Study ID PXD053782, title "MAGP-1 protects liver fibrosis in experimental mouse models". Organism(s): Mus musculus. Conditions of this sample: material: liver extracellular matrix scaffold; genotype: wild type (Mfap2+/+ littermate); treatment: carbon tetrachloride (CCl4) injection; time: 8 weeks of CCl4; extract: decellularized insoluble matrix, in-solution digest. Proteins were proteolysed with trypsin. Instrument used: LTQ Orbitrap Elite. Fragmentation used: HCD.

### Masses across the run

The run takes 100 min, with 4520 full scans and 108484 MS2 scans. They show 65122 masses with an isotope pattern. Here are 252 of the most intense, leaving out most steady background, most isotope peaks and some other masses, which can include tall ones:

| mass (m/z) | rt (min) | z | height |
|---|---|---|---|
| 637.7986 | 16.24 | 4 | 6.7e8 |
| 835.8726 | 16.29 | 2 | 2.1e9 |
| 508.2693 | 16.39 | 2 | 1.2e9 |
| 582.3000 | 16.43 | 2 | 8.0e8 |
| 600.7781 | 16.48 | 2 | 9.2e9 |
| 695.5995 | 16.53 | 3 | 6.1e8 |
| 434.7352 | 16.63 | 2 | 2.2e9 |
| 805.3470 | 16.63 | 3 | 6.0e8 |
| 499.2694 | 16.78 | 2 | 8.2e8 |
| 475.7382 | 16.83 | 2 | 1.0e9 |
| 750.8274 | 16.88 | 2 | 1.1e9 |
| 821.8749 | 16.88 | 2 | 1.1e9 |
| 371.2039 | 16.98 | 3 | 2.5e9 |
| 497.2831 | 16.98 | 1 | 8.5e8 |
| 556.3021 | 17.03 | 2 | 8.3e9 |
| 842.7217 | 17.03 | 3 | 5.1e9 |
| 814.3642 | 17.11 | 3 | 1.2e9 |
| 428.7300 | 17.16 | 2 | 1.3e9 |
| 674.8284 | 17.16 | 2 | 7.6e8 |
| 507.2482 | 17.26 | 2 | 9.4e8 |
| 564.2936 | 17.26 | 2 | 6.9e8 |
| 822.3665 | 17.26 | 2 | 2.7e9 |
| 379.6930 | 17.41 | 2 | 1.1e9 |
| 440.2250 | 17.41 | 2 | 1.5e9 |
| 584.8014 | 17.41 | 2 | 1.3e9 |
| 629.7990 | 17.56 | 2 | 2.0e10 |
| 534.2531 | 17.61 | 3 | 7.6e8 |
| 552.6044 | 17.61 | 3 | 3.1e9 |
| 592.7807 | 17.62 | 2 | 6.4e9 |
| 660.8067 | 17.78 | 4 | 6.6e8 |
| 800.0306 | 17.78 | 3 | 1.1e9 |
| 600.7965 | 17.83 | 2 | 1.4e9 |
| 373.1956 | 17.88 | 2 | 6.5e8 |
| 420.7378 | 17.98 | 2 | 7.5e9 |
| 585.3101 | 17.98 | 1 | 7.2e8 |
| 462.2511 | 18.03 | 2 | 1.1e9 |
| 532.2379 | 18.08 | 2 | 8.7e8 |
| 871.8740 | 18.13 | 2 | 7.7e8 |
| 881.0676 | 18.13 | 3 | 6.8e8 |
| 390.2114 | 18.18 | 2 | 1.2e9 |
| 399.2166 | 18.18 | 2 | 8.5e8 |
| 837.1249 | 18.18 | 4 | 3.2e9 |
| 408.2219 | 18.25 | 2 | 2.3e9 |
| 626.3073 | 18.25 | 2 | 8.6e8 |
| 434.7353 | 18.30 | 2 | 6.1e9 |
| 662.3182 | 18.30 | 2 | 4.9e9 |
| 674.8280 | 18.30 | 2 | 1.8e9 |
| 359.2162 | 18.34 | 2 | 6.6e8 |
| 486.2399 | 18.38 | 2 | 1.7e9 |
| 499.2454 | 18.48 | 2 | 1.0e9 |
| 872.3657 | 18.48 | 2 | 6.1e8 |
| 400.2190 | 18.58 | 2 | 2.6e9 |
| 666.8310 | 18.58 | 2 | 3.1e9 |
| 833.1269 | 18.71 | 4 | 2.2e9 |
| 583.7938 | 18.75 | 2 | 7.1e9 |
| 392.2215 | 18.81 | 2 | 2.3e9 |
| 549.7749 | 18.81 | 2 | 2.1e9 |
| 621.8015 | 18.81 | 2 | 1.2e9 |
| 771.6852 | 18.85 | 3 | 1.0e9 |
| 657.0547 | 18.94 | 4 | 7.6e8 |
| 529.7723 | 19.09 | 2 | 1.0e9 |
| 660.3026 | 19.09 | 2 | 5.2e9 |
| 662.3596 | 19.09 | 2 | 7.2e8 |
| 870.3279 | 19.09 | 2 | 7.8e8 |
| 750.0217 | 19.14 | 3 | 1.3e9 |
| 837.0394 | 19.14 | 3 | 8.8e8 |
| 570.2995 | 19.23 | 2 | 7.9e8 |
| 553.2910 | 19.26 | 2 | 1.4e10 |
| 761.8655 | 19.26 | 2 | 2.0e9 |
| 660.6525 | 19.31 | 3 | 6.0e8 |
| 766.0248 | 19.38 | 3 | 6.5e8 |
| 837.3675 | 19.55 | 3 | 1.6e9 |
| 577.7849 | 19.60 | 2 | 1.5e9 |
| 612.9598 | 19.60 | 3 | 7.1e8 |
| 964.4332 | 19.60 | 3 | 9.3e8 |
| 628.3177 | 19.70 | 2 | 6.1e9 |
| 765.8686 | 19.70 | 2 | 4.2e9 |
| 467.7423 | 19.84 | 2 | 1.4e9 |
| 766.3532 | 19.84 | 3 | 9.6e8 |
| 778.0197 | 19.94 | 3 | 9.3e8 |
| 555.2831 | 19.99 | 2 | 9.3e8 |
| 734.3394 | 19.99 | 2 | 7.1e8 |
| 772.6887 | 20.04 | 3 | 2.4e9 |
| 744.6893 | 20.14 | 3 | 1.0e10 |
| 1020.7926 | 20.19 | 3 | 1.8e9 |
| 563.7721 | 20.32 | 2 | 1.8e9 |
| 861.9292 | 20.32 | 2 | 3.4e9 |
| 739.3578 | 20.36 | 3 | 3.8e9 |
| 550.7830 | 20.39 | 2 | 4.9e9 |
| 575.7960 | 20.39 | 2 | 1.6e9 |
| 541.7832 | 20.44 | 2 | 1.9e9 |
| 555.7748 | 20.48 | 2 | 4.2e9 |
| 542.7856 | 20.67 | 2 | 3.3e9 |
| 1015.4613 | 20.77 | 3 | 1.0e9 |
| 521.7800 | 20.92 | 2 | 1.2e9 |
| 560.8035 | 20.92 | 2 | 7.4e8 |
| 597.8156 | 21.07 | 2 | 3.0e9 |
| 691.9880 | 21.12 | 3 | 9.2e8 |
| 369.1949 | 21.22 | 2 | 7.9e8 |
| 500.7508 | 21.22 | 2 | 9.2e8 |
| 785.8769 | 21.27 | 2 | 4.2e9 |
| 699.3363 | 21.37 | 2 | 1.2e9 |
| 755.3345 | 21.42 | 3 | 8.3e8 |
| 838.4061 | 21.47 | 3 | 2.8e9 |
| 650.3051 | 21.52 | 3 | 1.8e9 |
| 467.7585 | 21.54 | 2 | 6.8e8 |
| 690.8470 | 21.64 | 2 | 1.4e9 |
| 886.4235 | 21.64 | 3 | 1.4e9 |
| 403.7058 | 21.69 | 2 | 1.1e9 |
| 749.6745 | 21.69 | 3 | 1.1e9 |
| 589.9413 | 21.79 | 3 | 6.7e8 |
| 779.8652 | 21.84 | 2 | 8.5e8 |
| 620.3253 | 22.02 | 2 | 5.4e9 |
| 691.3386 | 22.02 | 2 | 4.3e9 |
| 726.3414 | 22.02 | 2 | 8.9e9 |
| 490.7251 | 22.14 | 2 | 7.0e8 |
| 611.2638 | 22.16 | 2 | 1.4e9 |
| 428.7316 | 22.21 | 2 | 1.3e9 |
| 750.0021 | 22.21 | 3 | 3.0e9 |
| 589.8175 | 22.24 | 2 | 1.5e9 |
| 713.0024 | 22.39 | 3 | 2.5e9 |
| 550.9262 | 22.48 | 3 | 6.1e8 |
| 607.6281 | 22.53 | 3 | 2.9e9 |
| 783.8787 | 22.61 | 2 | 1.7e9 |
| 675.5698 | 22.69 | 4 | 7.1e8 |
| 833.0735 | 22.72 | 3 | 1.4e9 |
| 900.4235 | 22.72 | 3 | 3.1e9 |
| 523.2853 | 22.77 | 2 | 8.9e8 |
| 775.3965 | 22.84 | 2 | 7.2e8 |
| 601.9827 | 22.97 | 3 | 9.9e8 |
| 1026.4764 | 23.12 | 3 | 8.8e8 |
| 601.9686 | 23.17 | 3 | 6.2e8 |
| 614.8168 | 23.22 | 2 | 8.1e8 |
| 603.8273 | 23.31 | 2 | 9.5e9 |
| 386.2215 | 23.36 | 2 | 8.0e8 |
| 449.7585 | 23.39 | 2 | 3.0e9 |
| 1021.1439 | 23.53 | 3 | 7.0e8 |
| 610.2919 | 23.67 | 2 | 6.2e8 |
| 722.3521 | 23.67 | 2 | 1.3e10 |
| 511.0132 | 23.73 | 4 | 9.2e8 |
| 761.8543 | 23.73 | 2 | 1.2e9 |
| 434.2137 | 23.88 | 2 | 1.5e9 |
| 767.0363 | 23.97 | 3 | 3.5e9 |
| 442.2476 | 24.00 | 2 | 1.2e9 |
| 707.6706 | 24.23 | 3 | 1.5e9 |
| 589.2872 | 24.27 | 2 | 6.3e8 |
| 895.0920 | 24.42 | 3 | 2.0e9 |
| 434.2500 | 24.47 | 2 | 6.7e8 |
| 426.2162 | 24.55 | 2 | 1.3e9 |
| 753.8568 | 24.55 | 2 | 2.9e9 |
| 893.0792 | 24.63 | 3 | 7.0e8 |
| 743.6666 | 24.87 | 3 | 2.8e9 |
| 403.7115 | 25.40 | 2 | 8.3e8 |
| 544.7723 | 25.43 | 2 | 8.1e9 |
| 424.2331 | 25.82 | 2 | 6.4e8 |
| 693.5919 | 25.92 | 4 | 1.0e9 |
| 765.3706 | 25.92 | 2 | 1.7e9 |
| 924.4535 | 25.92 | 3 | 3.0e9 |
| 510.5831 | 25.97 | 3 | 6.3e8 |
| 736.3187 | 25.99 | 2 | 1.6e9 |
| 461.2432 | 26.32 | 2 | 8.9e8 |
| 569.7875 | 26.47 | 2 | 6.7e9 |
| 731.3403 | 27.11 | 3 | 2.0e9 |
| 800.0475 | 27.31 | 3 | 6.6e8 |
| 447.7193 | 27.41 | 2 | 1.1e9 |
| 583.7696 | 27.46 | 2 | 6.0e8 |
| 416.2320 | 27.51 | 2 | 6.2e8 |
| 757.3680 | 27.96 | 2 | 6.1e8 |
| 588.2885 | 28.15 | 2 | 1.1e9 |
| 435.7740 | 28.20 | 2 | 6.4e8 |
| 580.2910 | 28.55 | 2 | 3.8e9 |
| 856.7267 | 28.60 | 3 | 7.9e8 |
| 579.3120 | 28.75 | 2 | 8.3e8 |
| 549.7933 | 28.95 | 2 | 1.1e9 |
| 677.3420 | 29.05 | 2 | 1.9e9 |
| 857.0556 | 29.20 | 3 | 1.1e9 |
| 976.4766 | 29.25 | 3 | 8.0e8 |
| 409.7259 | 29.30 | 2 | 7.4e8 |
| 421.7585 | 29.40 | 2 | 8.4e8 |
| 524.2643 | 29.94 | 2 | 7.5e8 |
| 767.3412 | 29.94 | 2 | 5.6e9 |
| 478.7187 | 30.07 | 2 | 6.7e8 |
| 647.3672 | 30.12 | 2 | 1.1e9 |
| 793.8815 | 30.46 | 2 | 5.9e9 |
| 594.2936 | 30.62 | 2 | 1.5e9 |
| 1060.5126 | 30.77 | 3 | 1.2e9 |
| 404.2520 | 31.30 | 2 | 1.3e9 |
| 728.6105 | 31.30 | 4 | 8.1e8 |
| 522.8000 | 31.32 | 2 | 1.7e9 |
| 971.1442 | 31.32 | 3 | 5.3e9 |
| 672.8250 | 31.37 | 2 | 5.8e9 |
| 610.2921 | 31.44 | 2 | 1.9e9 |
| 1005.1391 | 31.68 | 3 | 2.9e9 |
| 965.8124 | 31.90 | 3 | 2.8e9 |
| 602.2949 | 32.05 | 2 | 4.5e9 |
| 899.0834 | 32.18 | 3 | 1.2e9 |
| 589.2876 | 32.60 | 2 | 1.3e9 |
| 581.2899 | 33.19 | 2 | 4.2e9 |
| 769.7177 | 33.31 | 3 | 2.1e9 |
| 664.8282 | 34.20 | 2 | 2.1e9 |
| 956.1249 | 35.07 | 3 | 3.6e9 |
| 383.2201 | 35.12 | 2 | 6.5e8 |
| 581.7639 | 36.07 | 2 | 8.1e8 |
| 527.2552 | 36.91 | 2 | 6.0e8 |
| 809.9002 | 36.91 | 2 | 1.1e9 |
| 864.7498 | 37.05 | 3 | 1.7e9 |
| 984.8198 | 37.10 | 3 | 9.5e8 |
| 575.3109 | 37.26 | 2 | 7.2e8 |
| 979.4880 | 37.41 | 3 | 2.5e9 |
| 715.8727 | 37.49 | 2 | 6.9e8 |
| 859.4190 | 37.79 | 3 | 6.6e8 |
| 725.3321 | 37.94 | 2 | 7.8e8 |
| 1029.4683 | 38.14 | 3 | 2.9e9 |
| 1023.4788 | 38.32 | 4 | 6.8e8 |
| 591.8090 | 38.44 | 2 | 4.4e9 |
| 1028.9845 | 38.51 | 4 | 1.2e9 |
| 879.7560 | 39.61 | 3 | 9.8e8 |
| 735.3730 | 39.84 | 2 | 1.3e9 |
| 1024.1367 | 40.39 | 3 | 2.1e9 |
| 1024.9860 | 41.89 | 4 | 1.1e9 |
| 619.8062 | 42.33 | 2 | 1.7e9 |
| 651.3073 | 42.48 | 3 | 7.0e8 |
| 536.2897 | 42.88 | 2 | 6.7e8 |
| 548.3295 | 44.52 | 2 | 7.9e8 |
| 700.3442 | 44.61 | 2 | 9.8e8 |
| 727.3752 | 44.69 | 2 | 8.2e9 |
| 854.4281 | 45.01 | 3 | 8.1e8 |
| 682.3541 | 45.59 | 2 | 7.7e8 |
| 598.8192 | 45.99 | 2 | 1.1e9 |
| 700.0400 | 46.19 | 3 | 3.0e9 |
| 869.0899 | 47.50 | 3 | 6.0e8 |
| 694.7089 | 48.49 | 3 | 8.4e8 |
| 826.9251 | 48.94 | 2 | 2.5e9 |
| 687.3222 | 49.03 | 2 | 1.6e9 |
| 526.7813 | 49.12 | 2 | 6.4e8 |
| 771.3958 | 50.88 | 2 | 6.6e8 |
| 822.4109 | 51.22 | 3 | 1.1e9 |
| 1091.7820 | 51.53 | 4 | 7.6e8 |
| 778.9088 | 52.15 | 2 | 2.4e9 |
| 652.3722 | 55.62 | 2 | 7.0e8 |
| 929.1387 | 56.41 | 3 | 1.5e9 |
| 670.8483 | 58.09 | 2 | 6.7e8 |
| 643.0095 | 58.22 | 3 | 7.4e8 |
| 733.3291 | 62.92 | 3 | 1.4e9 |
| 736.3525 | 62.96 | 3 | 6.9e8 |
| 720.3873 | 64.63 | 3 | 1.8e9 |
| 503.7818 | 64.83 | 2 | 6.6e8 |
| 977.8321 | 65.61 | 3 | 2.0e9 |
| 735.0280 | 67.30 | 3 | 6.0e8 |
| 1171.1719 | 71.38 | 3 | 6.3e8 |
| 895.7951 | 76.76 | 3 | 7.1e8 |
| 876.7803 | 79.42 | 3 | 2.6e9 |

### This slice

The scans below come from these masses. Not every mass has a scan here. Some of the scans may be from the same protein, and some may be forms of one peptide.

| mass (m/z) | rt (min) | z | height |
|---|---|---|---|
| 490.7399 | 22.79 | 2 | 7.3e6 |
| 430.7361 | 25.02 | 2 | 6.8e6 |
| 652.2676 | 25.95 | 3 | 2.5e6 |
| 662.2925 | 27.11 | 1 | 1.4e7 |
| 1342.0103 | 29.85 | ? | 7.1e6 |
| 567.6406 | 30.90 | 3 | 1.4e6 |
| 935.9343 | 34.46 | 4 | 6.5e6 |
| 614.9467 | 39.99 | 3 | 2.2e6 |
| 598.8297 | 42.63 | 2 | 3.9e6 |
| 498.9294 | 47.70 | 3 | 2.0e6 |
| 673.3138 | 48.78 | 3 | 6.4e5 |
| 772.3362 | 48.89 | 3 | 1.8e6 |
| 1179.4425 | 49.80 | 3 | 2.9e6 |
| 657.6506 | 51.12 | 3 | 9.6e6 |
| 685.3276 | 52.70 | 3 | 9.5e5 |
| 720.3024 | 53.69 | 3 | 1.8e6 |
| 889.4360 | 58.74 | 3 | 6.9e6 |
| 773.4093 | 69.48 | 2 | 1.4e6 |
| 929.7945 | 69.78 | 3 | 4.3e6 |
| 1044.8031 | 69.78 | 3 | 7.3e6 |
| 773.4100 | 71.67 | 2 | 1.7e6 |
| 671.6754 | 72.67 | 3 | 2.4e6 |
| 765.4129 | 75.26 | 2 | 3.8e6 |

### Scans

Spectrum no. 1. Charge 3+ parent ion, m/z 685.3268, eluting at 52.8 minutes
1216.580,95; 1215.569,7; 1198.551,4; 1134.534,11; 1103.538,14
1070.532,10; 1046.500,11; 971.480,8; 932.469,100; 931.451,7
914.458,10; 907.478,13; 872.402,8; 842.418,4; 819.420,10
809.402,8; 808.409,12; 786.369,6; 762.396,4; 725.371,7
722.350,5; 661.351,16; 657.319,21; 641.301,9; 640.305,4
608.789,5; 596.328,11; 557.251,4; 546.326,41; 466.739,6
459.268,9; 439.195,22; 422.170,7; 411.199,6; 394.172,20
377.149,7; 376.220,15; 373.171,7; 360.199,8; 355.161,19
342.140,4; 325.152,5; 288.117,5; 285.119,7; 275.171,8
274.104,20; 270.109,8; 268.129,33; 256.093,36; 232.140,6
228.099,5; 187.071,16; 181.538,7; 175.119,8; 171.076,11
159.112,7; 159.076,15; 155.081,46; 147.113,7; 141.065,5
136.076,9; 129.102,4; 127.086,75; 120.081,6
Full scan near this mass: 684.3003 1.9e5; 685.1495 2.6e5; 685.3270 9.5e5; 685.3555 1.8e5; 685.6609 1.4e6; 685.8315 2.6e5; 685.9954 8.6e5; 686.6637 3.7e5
Possible identities: {"DASVIGTEFYVM(ox)EHVQGR": "confident, 99%"}
Peak assignments:
120.081 → immonium F
136.076 → immonium Y
159.076 → a_2
175.119 → y_1
187.071 → b_2
232.140 → y_2
256.093 → b_3-H2O
270.109 → int. GTE-H2O
274.104 → b_3
288.117 → int. GTE
355.161 → b_4-H2O
360.199 → y_3
373.171 → b_4
459.268 → y_4
596.328 → y_5
641.301 → y_10++
725.371 → y_6
808.409 → y_7-CH4SO
872.402 → y_7
907.478 → y_8-CH4SO
971.480 → y_8
1070.532 → y_9-CH4SO
1134.534 → y_9

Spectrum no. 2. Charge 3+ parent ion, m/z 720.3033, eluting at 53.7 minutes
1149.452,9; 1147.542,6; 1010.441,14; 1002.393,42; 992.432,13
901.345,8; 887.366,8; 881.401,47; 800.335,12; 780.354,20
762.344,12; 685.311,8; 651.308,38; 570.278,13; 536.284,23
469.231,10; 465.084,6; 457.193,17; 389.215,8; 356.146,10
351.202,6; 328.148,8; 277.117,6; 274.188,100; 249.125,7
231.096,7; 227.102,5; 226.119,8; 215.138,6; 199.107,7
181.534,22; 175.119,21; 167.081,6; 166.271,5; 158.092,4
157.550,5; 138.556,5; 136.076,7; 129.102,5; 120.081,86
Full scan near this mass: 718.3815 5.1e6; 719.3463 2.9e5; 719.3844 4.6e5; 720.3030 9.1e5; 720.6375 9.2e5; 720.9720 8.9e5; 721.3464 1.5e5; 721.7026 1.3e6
Possible identities: {"TPEELDDSDFETEDFDVR": "confident, 99%"}
Peak assignments:
120.081 → immonium F
158.092 → y_1-NH3
175.119 → y_1
199.107 → b_2
227.102 → int. PE
231.096 → int. ET
249.125 → int. FE-CO
274.188 → y_2
277.117 → int. FE
328.148 → b_3
356.146 → int. PEE
389.215 → y_3
457.193 → b_4
469.231 → int. PEEL
536.284 → y_4
570.278 → b_5
651.308 → y_5
685.311 → b_6
762.344 → y_6-H2O
780.354 → y_6
800.335 → b_7
881.401 → y_7
887.366 → b_8
992.432 → y_8-H2O
1002.393 → b_9
1010.441 → y_8
1149.452 → b_10

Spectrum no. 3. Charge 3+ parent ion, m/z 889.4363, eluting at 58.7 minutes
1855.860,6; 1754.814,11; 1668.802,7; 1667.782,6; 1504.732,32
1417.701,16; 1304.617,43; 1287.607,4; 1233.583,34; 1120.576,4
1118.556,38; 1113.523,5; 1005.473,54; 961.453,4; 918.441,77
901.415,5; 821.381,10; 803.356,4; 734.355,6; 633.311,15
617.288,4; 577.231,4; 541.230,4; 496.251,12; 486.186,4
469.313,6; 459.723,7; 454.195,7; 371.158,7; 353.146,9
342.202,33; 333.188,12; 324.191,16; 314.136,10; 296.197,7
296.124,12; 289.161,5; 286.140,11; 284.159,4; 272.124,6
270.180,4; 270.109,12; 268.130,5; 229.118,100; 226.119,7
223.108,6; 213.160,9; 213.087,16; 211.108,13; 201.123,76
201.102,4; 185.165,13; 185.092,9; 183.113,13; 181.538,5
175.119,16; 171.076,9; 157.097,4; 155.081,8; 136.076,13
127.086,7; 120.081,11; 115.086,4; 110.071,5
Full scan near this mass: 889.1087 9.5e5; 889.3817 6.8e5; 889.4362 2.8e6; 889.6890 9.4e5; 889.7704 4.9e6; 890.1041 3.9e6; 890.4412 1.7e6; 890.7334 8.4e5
Possible identities: {"EVIVGPDTTSYSLADLSPSTHYSAR": "confident, 99%"}
Peak assignments:
110.071 → immonium H
127.086 → int. GP-CO
136.076 → immonium Y
155.081 → int. GP
157.097 → int. VG
175.119 → y_1
185.092 → int. SP
185.165 → int. VI-CO
201.123 → a_2
211.108 → b_2-H2O
213.087 → int. PD
213.160 → int. VI
229.118 → b_2
268.130 → int. PST-H2O
270.109 → int. GPD
270.180 → int. IVG
272.124 → int. SPS
286.140 → int. PST
296.124 → int. PDT-H2O
314.136 → int. PDT
324.191 → b_3-H2O
333.188 → y_3
342.202 → b_3
371.158 → int. GPDT
459.723 → y_8++
496.251 → y_4
617.288 → y_11++
633.311 → y_5
734.355 → y_6
821.381 → y_7
901.415 → y_8-NH3
918.441 → y_8
1005.473 → y_9
1113.523 → y_21++
1118.556 → y_10
1233.583 → y_11
1287.607 → y_12-NH3
1304.617 → y_12
1417.701 → y_13
1504.732 → y_14
1667.782 → y_15
1754.814 → y_16
1855.860 → y_17

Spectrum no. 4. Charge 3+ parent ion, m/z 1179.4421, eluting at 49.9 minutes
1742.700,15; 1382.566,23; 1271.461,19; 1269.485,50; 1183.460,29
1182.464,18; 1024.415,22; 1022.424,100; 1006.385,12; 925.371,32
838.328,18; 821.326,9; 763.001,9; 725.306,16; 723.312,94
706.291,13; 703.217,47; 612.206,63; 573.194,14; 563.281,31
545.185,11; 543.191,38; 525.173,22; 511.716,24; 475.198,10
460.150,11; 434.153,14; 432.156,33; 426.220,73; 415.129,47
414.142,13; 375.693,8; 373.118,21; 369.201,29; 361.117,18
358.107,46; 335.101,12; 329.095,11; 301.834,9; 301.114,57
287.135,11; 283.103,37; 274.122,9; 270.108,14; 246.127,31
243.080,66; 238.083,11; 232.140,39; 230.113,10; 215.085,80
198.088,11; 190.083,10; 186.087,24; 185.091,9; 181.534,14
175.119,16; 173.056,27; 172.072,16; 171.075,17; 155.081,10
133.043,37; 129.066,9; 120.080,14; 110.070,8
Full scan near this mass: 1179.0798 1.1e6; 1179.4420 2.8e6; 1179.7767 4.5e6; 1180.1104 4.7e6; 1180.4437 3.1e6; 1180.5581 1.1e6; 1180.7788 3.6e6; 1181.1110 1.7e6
Possible identities: {"C(pyrocam)VDGQC(cam)IC(cam)EDGFTGPDC(cam)AELSC(cam)PSDC(cam)HGHGR": "leaning, 75%", "something unlisted": "doubtful, 25%"}
Peak assignments:
110.070 → immonium H
120.080 → immonium F
133.043 → immonium C(cam)
155.081 → int. GP
173.056 → int. DG
175.119 → y_1
185.091 → int. PS
186.087 → int. GQ
215.085 → a_2
232.140 → y_2
243.080 → b_2
246.127 → int. C(cam)I-CO
270.108 → int. GPD
274.122 → int. C(cam)I
301.114 → int. DGQ
358.107 → b_3
361.117 → int. C(cam)AE
369.201 → y_3
373.118 → int. PDC(cam)
415.129 → b_4
426.220 → y_4
432.156 → int. SC(cam)PS
434.153 → int. C(cam)IC(cam)
460.150 → int. C(cam)PSD
511.716 → y_9++
525.173 → b_5-H2O
543.191 → b_5
563.281 → y_5
573.194 → int. PDC(cam)AE
703.217 → b_6
706.291 → y_6-NH3
723.312 → y_6
925.371 → y_8
1006.385 → y_18++
1022.424 → y_9
1182.464 → y_10
1269.485 → y_11
1382.566 → y_12
1742.700 → y_15

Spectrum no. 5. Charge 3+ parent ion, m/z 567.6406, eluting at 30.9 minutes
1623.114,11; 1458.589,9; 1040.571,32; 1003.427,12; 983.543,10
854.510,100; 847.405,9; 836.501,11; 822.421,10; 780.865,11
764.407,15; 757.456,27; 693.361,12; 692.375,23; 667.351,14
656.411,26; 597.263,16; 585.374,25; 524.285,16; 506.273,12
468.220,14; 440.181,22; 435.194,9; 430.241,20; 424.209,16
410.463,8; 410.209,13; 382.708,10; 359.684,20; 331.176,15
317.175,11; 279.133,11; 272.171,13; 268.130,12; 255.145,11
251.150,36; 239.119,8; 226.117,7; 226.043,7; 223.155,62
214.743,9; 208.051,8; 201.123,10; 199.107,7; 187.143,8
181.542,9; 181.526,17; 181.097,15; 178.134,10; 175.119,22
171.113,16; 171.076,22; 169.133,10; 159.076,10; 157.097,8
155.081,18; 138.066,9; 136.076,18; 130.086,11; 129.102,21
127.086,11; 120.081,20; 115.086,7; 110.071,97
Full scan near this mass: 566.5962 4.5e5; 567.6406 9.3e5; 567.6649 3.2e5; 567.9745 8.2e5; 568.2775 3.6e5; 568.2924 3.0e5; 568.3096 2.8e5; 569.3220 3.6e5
Possible identities: {"HITATHGEPTASLLPR": "confident, 99%"}
Peak assignments:
110.071 → immonium H
159.076 → int. AS
171.113 → int. PT-CO
175.119 → y_1
181.097 → int. PT-H2O
199.107 → int. PT
201.123 → int. SL
223.155 → a_2
251.150 → b_2
255.145 → y_2-NH3
272.171 → y_2
331.176 → b_6++
359.684 → b_7++
424.209 → b_8++
506.273 → b_5-H2O
524.285 → b_5
585.374 → y_5
656.411 → y_6
757.456 → y_7
836.501 → y_8-H2O
847.405 → b_8
854.510 → y_8
983.543 → y_9
1040.571 → y_10

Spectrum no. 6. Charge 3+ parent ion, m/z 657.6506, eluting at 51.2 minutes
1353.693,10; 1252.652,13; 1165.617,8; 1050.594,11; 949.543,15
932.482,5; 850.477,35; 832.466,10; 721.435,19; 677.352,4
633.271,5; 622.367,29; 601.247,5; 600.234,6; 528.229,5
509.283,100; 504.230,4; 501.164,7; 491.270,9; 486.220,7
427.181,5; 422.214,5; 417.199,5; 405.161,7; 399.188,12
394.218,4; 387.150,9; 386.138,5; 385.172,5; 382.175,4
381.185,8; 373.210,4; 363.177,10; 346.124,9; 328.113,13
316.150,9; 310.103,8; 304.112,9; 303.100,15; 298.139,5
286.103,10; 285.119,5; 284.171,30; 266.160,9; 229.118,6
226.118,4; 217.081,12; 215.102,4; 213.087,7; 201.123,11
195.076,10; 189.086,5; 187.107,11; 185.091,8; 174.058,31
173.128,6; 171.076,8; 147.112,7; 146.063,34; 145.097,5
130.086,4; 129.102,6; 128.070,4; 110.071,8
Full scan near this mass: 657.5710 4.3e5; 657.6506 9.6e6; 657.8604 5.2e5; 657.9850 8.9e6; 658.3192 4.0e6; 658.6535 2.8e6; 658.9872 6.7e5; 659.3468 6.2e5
Possible identities: {"(ac)-METDVTSDTVEVLPQHK": "confident, 99%"}
Peak assignments:
110.071 → immonium H
129.102 → y_1-H2O
130.086 → y_1-NH3
146.063 → a_1
147.112 → y_1
171.076 → int. TS-H2O
173.128 → int. VT-CO
174.058 → b_1
187.107 → int. DV-CO
189.086 → int. TS
201.123 → int. VT
215.102 → int. DV
217.081 → int. TD
226.118 → int. PQ
229.118 → int. VE
266.160 → y_2-H2O
284.171 → y_2
286.103 → int. TSD-H2O
298.139 → int. TDV-H2O
303.100 → b_2
304.112 → int. TSD
316.150 → int. TDV
328.113 → int. ETD-H2O
346.124 → int. ETD
363.177 → int. PQH
386.138 → b_3-H2O
394.218 → y_3-H2O
405.161 → int. TSDT
417.199 → int. TDVT
491.270 → y_4-H2O
501.164 → b_4-H2O
509.283 → y_4
600.234 → b_5-H2O
622.367 → y_5
677.352 → y_12++
721.435 → y_6
832.466 → y_7-H2O
850.477 → y_7
949.543 → y_8
1050.594 → y_9
1165.617 → y_10
1252.652 → y_11
1353.693 → y_12

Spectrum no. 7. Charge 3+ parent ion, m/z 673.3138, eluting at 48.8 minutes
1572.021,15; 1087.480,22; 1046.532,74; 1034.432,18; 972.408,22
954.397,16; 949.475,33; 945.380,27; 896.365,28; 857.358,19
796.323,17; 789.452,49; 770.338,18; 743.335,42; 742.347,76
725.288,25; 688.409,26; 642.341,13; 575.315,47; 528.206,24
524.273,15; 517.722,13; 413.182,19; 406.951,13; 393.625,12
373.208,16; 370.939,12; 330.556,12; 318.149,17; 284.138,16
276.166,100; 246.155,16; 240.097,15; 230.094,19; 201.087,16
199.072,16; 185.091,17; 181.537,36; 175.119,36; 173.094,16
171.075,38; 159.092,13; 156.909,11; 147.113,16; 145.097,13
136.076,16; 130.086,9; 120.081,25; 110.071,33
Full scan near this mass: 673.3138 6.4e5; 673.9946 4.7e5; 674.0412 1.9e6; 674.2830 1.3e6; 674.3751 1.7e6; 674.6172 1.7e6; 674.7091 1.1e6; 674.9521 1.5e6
Possible identities: {"PWEDAGSAASPC(cam)TIALDTR": "confident, 99%"}
Peak assignments:
159.092 → immonium W
175.119 → y_1
185.091 → int. SP
276.166 → y_2
284.138 → b_2
413.182 → b_3
528.206 → b_4
575.315 → y_5
725.288 → b_7-H2O
789.452 → y_7
796.323 → b_8-H2O
949.475 → y_8
954.397 → b_10-H2O
972.408 → b_10
1046.532 → y_9

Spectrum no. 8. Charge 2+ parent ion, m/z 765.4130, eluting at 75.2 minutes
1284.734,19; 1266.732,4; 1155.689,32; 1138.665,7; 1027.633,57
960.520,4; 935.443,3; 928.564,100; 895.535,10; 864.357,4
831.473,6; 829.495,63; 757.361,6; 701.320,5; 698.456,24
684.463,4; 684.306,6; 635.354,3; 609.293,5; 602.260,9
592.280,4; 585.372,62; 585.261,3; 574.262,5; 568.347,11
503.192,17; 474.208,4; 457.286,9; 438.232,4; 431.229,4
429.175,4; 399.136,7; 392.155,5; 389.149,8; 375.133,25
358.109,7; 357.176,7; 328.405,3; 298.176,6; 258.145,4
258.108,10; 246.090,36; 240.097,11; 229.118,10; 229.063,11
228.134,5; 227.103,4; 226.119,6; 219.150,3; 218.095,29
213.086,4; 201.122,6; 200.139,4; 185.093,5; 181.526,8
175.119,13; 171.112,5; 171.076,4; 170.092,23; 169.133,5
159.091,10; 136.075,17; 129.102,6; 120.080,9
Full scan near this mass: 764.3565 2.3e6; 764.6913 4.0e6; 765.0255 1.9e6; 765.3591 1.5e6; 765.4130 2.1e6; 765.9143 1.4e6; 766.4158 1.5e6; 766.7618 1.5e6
Possible identities: {"NMEQVVMIPSLLR": "confident, 99%"}
Peak assignments:
175.119 → y_1
185.093 → int. PS
200.139 → int. QV-CO
201.122 → int. SL
218.095 → a_2
228.134 → int. QV
229.063 → b_2-NH3
240.097 → int. EQ-H2O
246.090 → b_2
258.108 → int. EQ
298.176 → int. IPS
357.176 → int. EQV
358.109 → b_3-NH3
375.133 → b_3
389.149 → int. MEQ
503.192 → b_4
568.347 → y_5-NH3
574.262 → a_5
585.372 → y_5
602.260 → b_5
684.306 → b_6-NH3
698.456 → y_6
829.495 → y_7
928.564 → y_8
1027.633 → y_9
1138.665 → y_10-NH3
1155.689 → y_10
1266.732 → y_11-H2O
1284.734 → y_11

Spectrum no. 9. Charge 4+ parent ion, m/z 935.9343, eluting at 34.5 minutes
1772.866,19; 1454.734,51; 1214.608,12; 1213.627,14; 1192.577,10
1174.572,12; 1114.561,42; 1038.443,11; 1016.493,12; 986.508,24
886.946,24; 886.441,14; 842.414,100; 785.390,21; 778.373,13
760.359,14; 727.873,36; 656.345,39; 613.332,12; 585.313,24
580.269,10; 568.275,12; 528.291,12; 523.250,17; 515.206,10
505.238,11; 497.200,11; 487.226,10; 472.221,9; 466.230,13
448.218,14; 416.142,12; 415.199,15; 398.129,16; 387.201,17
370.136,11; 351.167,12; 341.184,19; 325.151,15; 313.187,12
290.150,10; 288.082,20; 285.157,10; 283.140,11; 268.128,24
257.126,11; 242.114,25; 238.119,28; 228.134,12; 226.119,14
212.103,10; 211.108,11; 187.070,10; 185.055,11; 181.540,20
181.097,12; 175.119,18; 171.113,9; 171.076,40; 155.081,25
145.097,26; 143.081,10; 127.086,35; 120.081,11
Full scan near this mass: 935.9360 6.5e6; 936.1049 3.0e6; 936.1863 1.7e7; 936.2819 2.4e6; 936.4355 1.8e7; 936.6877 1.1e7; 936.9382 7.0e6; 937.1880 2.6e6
Possible identities: unknown

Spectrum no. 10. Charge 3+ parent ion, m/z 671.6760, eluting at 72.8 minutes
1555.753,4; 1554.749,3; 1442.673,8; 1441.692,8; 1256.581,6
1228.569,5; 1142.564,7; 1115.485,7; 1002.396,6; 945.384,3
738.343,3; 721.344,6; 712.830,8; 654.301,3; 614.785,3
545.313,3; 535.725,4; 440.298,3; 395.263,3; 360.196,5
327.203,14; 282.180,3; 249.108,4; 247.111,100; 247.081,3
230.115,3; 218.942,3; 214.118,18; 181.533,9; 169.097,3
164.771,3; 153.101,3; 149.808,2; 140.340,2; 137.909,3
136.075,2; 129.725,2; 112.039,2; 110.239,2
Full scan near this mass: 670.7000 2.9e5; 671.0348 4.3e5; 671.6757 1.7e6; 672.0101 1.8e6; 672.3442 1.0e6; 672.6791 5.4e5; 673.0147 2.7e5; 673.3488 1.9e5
Possible identities: {"VNLIGEHTDYNQGLVLPM": "fairly confident, 90%"}
Peak assignments:
136.075 → immonium Y
214.118 → b_2
247.111 → y_2
327.203 → b_3
360.196 → y_3
712.830 → b_13-NH3++
721.344 → b_13++
1142.564 → b_10
1256.581 → b_11
1441.692 → b_13
1554.749 → b_14
1555.753 → b_14 M+1

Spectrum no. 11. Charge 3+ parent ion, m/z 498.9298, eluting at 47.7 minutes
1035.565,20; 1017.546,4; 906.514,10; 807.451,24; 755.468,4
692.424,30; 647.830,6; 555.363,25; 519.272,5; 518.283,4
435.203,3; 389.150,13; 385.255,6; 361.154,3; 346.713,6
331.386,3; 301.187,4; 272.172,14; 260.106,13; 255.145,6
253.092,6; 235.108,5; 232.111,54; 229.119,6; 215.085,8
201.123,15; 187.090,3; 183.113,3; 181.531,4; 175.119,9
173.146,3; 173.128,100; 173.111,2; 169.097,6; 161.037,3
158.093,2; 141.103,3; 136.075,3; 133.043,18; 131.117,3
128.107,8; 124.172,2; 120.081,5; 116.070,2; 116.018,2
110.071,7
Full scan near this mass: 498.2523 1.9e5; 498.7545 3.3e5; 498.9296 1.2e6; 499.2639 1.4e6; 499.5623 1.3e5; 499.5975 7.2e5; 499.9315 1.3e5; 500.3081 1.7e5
Possible identities: {"SIC(cam)VEVDHGLLPR": "confident, 99%"}
Peak assignments:
110.071 → immonium H
133.043 → immonium C(cam)
158.093 → y_1-NH3
173.128 → a_2
175.119 → y_1
183.113 → b_2-H2O
201.123 → b_2
229.119 → int. VE
232.111 → int. C(cam)V-CO
253.092 → int. DH
255.145 → y_2-NH3
260.106 → int. C(cam)V
272.172 → y_2
346.713 → y_6++
361.154 → b_3
385.255 → y_3
389.150 → int. C(cam)VE
518.283 → y_9++
555.363 → y_5
647.830 → y_11++
692.424 → y_6
807.451 → y_7
906.514 → y_8
1017.546 → y_9-H2O
1035.565 → y_9

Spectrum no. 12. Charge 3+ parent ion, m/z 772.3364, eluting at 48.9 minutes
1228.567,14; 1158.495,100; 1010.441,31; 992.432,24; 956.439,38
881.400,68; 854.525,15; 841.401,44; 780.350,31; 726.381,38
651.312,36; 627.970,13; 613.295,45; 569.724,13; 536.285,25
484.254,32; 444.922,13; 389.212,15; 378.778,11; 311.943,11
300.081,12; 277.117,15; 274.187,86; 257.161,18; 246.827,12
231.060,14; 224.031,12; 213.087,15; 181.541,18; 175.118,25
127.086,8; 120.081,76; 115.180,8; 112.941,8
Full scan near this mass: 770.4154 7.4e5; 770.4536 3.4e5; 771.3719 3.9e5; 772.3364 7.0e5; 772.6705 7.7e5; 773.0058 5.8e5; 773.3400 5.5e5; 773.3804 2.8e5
Against scan 2, the neutral mass is about 156.10 Da heavier. Shared peaks include scan 2's y_1, y_2, y_3, y_4, y_5, y_6, y_7 and y_8. Shifted by that mass: that scan's b_3 to 484.254 (b_4 here), b_4 to 613.295 (b_5 here), b_5 to 726.381 (b_6 here), b_6 to 841.401 (b_7 here), b_7 to 956.439 (b_8 here).
Possible identities: {"RTPEELDDSDFETEDFDVR": "confident, 99%"}
Peak assignments:
120.081 → immonium F
175.118 → y_1
231.060 → int. DD
257.161 → y_2-NH3
274.187 → y_2
277.117 → int. FE
389.212 → y_3
484.254 → b_4
536.285 → y_4
613.295 → b_5
651.312 → y_5
726.381 → b_6
780.350 → y_6
841.401 → b_7
881.400 → y_7
956.439 → b_8
992.432 → y_8-H2O
1010.441 → y_8
1158.495 → b_10

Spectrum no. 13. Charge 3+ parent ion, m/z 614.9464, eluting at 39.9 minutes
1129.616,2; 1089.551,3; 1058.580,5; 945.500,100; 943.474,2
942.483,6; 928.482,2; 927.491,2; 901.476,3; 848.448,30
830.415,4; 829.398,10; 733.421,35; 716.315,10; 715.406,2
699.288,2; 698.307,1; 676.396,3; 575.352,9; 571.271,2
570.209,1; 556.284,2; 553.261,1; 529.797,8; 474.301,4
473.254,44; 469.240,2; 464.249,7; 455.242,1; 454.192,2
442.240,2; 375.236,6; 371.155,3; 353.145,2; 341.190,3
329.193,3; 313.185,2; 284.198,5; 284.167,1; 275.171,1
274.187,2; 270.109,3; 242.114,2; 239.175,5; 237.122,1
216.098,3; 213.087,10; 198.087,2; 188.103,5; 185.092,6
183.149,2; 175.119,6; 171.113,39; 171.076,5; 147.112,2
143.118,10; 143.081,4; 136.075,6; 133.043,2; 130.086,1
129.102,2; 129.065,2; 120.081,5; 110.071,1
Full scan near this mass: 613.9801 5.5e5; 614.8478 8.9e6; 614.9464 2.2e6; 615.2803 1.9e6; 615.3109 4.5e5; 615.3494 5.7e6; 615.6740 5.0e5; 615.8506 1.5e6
Possible identities: {"NTYGTGC(cam)FLLC(cam)NTGHK": "fairly confident, 90%"}
Peak assignments:
110.071 → immonium H
120.081 → immonium F
129.102 → y_1-H2O
130.086 → y_1-NH3
133.043 → immonium C(cam)
136.075 → immonium Y
147.112 → y_1
188.103 → a_2
198.087 → b_2-H2O
216.098 → b_2
341.190 → y_3
442.240 → y_4
556.284 → y_5
698.307 → y_6-H2O
699.288 → y_6-NH3
716.315 → y_6
829.398 → y_7
942.483 → y_8
1089.551 → y_9

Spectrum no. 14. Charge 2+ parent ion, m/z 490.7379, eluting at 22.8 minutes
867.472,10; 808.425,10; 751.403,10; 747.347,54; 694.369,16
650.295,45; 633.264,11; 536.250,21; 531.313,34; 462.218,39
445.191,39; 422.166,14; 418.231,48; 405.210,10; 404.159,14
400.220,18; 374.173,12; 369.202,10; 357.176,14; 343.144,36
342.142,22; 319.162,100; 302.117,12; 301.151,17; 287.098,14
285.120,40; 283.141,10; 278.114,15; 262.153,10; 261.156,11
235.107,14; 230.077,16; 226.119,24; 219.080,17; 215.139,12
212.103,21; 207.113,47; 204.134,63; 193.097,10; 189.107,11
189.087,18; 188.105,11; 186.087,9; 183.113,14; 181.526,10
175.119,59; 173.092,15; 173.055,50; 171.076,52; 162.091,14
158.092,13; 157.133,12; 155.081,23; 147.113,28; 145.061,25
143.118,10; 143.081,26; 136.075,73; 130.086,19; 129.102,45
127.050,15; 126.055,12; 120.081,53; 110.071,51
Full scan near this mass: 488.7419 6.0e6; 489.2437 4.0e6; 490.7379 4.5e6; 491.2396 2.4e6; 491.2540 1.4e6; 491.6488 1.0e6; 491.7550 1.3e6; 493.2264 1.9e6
Possible identities: {"DGGGYIVN(deam)GK": "confident, 99%"}
Peak assignments:
129.102 → y_1-H2O
130.086 → y_1-NH3
136.075 → immonium Y
145.061 → a_2
147.113 → y_1
173.055 → b_2
204.134 → y_2
230.077 → b_3
278.114 → int. GGY
287.098 → b_4
301.151 → y_3-H2O
319.162 → y_3
400.220 → y_4-H2O
418.231 → y_4
531.313 → y_5
694.369 → y_6
751.403 → y_7
808.425 → y_8

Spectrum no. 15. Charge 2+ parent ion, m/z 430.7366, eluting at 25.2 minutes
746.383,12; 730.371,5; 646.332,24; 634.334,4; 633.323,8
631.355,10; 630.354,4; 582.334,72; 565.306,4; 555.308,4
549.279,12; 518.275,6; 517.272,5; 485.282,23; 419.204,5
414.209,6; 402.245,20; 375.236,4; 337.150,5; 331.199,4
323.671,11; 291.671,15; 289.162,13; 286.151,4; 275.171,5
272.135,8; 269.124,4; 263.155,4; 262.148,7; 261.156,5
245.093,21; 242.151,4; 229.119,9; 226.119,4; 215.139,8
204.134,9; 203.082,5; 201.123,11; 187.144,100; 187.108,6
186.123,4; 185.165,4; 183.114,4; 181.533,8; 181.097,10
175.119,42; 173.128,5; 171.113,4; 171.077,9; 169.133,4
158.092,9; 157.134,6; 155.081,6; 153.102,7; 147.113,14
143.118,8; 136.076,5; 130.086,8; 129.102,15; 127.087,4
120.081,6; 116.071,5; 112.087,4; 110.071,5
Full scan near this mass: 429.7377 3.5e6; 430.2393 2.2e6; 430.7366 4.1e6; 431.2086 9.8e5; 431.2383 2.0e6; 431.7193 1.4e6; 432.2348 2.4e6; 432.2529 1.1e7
Possible identities: {"TLPM(ox)INR": "confident, 98%"}
Peak assignments:
112.087 → immonium R-NH3
158.092 → y_1-NH3
175.119 → y_1
187.144 → a_2
215.139 → b_2
272.135 → y_2-NH3
289.162 → y_2
291.671 → y_5-CH4SO++
323.671 → y_5++
402.245 → y_3
485.282 → y_4-CH4SO
549.279 → y_4
582.334 → y_5-CH4SO
646.332 → y_5

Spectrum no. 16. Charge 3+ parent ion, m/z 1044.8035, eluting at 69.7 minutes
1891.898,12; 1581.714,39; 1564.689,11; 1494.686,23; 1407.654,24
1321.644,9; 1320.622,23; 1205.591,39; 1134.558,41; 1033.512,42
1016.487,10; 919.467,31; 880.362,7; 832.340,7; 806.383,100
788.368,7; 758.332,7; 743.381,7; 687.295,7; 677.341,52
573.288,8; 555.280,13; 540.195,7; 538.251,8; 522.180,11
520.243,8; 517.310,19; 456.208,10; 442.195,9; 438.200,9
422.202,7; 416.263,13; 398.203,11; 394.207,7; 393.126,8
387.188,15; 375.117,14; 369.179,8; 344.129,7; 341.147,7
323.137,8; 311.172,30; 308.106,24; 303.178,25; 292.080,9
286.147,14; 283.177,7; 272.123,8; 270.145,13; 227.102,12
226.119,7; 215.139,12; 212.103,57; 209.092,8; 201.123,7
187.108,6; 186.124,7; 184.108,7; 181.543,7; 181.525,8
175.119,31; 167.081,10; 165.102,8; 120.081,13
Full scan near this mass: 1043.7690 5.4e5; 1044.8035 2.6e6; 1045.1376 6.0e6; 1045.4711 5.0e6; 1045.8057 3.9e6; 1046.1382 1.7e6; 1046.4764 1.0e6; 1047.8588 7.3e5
Possible identities: {"GDITSVFC(cam)MTEPNVSSSDATNIEC(cam)TIQR": "confident, 99%"}
Peak assignments:
120.081 → immonium F
175.119 → y_1
184.108 → int. PN-CO
187.108 → int. SV
209.092 → int. EP-H2O
212.103 → int. PN
215.139 → int. IT
227.102 → int. EP
292.080 → int. C(cam)M
303.178 → y_2
308.106 → int. FC(cam)
311.172 → int. PNV
323.137 → int. EPN-H2O
341.147 → int. EPN
369.179 → b_4-H2O
375.117 → int. C(cam)MT-H2O
387.188 → b_4
393.126 → int. C(cam)MT
398.203 → int. PNVS
416.263 → y_3
442.195 → int. TEPN
456.208 → b_5-H2O
517.310 → y_4
540.195 → int. FC(cam)MT
555.280 → b_6-H2O
573.288 → b_6
677.341 → y_5
788.368 → y_6-H2O
806.383 → y_6
919.467 → y_7
1016.487 → y_8-NH3
1033.512 → y_8
1134.558 → y_9
1205.591 → y_10
1320.622 → y_11
1407.654 → y_12
1494.686 → y_13
1564.689 → y_14-NH3
1581.714 → y_14
1891.898 → y_17

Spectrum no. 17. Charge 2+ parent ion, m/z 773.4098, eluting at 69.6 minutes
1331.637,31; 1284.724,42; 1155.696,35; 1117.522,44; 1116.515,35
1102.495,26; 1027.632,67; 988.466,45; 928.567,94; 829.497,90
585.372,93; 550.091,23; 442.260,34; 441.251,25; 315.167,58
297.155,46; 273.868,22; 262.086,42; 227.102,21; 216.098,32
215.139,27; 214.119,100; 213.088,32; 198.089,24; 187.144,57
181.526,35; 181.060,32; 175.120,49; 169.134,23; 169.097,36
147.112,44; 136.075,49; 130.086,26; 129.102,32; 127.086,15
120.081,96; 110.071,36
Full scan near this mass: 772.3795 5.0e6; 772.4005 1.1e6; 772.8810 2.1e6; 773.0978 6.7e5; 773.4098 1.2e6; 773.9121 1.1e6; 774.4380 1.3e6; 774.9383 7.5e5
Compared with scan 8, this peptide measures about 15.99 Da heavier. Recurring here: scan 8's y_1, y_5, y_7, y_8, y_9, y_10 and y_11. Shifted by that mass: that scan's b_2 to 262.086.
Possible identities: {"NM(ox)EQVVMIPSLLR": "confident, 99%"}
Peak assignments:
175.120 → y_1
198.089 → b_2-CH4SO
262.086 → b_2
441.251 → int. VMIP
585.372 → y_5
829.497 → y_7
928.567 → y_8
1027.632 → y_9
1155.696 → y_10
1284.724 → y_11

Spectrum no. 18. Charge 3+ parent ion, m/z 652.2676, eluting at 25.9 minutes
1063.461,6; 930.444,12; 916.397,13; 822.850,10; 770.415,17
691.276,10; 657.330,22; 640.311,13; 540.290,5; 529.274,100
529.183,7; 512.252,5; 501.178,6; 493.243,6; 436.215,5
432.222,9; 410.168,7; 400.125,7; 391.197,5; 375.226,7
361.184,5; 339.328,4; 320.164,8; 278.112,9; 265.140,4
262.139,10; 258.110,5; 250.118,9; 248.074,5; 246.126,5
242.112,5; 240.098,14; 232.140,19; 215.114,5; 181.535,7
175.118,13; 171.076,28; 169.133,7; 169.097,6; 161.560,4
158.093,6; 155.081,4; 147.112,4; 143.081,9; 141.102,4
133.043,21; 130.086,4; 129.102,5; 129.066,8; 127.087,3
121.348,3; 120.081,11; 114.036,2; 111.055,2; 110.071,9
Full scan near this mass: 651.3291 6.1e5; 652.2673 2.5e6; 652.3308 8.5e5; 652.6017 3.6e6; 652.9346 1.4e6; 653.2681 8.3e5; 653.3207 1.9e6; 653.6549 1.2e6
Possible identities: {"EQC(cam)TMGTGC(cam)C(cam)LQPAEGR": "confident, 99%"}
Peak assignments:
133.043 → immonium C(cam)
141.102 → int. PA-CO
158.093 → y_1-NH3
169.097 → int. PA
175.118 → y_1
215.114 → y_2-NH3
232.140 → y_2
240.098 → b_2-H2O
258.110 → b_2
265.140 → y_5++
320.164 → y_6-H2O++
361.184 → y_3
400.125 → b_3-H2O
432.222 → y_4
501.178 → b_4-H2O
512.252 → y_5-NH3
529.274 → y_5
640.311 → y_6-NH3
657.330 → y_6
770.415 → y_7
930.444 → y_8

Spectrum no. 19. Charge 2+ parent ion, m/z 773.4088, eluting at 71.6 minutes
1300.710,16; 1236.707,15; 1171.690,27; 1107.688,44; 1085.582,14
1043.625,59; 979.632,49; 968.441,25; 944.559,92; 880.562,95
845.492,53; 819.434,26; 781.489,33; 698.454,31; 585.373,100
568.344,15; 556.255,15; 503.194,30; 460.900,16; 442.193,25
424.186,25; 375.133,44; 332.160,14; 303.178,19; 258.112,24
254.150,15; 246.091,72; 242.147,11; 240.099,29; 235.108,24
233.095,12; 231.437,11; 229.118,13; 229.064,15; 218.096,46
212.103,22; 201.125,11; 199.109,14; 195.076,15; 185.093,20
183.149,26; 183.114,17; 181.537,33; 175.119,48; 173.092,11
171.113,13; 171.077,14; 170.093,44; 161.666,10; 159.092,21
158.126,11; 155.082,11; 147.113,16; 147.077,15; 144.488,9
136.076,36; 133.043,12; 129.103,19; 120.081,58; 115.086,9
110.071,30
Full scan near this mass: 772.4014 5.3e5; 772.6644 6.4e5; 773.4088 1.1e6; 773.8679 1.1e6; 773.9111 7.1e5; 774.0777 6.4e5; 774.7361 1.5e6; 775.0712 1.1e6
Relative to scan 8, the neutral mass is about 15.99 Da heavier. Shared peaks include that scan's b_2, b_3, b_4, y_1, y_5 and y_6. Moved by the same mass: scan 8's y_7 to 845.492, y_8 to 944.559, y_9 to 1043.625, y_10 to 1171.690.
Possible identities: {"NMEQVVM(ox)IPSLLR": "confident, 99%"}
Peak assignments:
175.119 → y_1
218.096 → a_2
229.064 → b_2-NH3
246.091 → b_2
375.133 → b_3
503.194 → b_4
568.344 → y_5-NH3
585.373 → y_5
698.454 → y_6
781.489 → y_7-CH4SO
845.492 → y_7
880.562 → y_8-CH4SO
944.559 → y_8
979.632 → y_9-CH4SO
1043.625 → y_9
1107.688 → y_10-CH4SO
1171.690 → y_10

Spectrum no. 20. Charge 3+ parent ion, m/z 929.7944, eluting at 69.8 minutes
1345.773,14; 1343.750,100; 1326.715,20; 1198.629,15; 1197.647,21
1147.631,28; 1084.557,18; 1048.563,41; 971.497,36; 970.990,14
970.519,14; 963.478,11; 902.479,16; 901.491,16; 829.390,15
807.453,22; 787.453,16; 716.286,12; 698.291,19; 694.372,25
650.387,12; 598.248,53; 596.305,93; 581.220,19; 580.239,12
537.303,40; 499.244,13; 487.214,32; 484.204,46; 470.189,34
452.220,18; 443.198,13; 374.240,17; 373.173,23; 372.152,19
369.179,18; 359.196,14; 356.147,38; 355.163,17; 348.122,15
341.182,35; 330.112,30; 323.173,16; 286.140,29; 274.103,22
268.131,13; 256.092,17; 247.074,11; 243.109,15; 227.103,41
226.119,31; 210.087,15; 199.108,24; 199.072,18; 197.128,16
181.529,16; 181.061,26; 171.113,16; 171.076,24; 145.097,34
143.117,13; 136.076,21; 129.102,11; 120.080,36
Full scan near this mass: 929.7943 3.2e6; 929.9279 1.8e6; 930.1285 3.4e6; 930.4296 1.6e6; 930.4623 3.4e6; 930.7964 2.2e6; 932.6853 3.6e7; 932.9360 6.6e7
Possible identities: {"ESGLN(deam)MTLPEENQPVVFNHIYNIK": "fairly confident, 85%", "something unlisted": "doubtful, 15%"}
Peak assignments:
120.080 → immonium F
129.102 → y_1-H2O
136.076 → immonium Y
199.072 → b_2-H2O
256.092 → b_3-H2O
274.103 → b_3
286.140 → int. GLN(deam)
330.112 → int. N(deam)MT-H2O
348.122 → int. N(deam)MT
356.147 → int. PEE
369.179 → b_4-H2O
372.152 → int. ENQ
373.173 → int. SGLN(deam)
374.240 → y_3
470.189 → int. PEEN
484.204 → b_5-H2O
537.303 → y_4
598.248 → int. PEENQ
650.387 → y_5
694.372 → int. PVVFNH
716.286 → b_7-H2O
787.453 → y_6
901.491 → y_7
970.990 → y_16++
1048.563 → y_8
1147.631 → y_9
1326.715 → y_11-NH3
1343.750 → y_11

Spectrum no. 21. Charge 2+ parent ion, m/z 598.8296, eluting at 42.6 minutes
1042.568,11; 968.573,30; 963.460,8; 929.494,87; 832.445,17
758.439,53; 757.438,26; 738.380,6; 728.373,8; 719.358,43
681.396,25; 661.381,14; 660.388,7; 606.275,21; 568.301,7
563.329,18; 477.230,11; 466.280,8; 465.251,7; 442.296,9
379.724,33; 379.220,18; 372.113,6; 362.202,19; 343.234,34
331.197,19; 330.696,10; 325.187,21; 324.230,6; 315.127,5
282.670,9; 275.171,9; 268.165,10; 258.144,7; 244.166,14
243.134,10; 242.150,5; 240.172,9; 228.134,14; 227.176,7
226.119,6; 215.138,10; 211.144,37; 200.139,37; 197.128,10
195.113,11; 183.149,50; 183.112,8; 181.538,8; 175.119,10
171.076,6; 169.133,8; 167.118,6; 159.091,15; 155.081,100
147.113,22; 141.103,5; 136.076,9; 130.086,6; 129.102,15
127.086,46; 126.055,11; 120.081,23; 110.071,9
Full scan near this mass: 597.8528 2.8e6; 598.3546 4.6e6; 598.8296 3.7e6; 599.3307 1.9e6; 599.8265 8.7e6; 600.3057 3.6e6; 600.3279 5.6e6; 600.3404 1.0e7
Possible identities: {"GPLPIIEDSQK": "confident, 99%"}
Peak assignments:
127.086 → a_2
129.102 → y_1-H2O
130.086 → y_1-NH3
147.113 → y_1
155.081 → b_2
240.172 → a_3
258.144 → y_2-NH3
268.165 → b_3
275.171 → y_2
324.230 → int. LPI
362.202 → y_3
465.251 → y_8++
477.230 → y_4
568.301 → int. PIIED
606.275 → y_5
719.358 → y_6
832.445 → y_7
929.494 → y_8
1042.568 → y_9
Probably mixed in: NLPLPPPPPPR, charge 2, m/z 597.85; its peaks: y_1 175.119, b_2 228.134, b_3 325.187, y_4 466.280, y_5 563.329, y_7 757.438

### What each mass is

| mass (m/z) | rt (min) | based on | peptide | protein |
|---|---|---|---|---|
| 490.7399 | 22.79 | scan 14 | DGGGYIVN(deam)GK | Acad11 |
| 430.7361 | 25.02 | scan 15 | TLPM(ox)INR | Acad11 |
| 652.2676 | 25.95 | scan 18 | EQC(cam)TMGTGC(cam)C(cam)LQPAEGR | Tnc |
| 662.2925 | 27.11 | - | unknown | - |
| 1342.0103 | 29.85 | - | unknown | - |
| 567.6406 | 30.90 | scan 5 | HITATHGEPTASLLPR | Pex39 |
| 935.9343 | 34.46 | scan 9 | unknown | - |
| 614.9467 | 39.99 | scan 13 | NTYGTGC(cam)FLLC(cam)NTGHK | Gk |
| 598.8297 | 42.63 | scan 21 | GPLPIIEDSQK | Cyp2c23 |
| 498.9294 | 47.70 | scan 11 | SIC(cam)VEVDHGLLPR | Thrsp |
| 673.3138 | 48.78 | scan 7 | PWEDAGSAASPC(cam)TIALDTR | Pex39 |
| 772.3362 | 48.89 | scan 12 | RTPEELDDSDFETEDFDVR | Ctnna1 |
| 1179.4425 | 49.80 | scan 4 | C(pyrocam)VDGQC(cam)IC(cam)EDGFTGPDC(cam)AELSC(cam)PSDC(cam)HGHGR (uncertain) | Tnc, if the peptide is right |
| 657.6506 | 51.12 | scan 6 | (ac)-METDVTSDTVEVLPQHK | Acad11 |
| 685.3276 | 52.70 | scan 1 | DASVIGTEFYVM(ox)EHVQGR | Acad11 |
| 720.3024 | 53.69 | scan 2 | TPEELDDSDFETEDFDVR | Ctnna1 |
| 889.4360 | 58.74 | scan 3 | EVIVGPDTTSYSLADLSPSTHYSAR | Tnc |
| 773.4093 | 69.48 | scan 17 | NM(ox)EQVVMIPSLLR | Thrsp |
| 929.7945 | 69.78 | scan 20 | ESGLN(deam)MTLPEENQPVVFNHIYNIK | Tnc |
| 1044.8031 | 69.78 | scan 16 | GDITSVFC(cam)MTEPNVSSSDATNIEC(cam)TIQR | Acad11 |
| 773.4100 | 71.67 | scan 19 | NMEQVVM(ox)IPSLLR | Thrsp |
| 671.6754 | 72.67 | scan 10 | VNLIGEHTDYNQGLVLPM | Galk1 |
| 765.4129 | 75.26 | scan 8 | NMEQVVMIPSLLR | Thrsp |

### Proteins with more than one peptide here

- Scans 1, 6, 14, 15 and 16: 5 peptides of Acyl-CoA dehydrogenase family member 11 (Acad11, Q80XL6). These scans cover residues 1-17, 108-125, 265-271 and 497-534 of its 779 residues.
- Scans 2 and 12: 2 peptides of Catenin alpha-1 (Ctnna1, P26231). These scans cover residues 633-651 of its 906 residues.
- Scans 3, 18 and 20: 3 peptides of Tenascin (Tnc, Q80YX1). These scans cover residues 34-57, 138-154 and 1839-1863 of its 2110 residues. Scan 4 may belong here too.
- Scans 5 and 7: 2 peptides of Peroxisomal biogenesis factor 39 (Pex39, Q9D727). These scans cover residues 52-67 and 71-89 of its 114 residues.
- Scans 8, 11, 17 and 19: 2 peptides of Thyroid hormone-inducible hepatic protein (Thrsp, Q62264). These scans cover residues 26-38 and 65-77 of its 150 residues.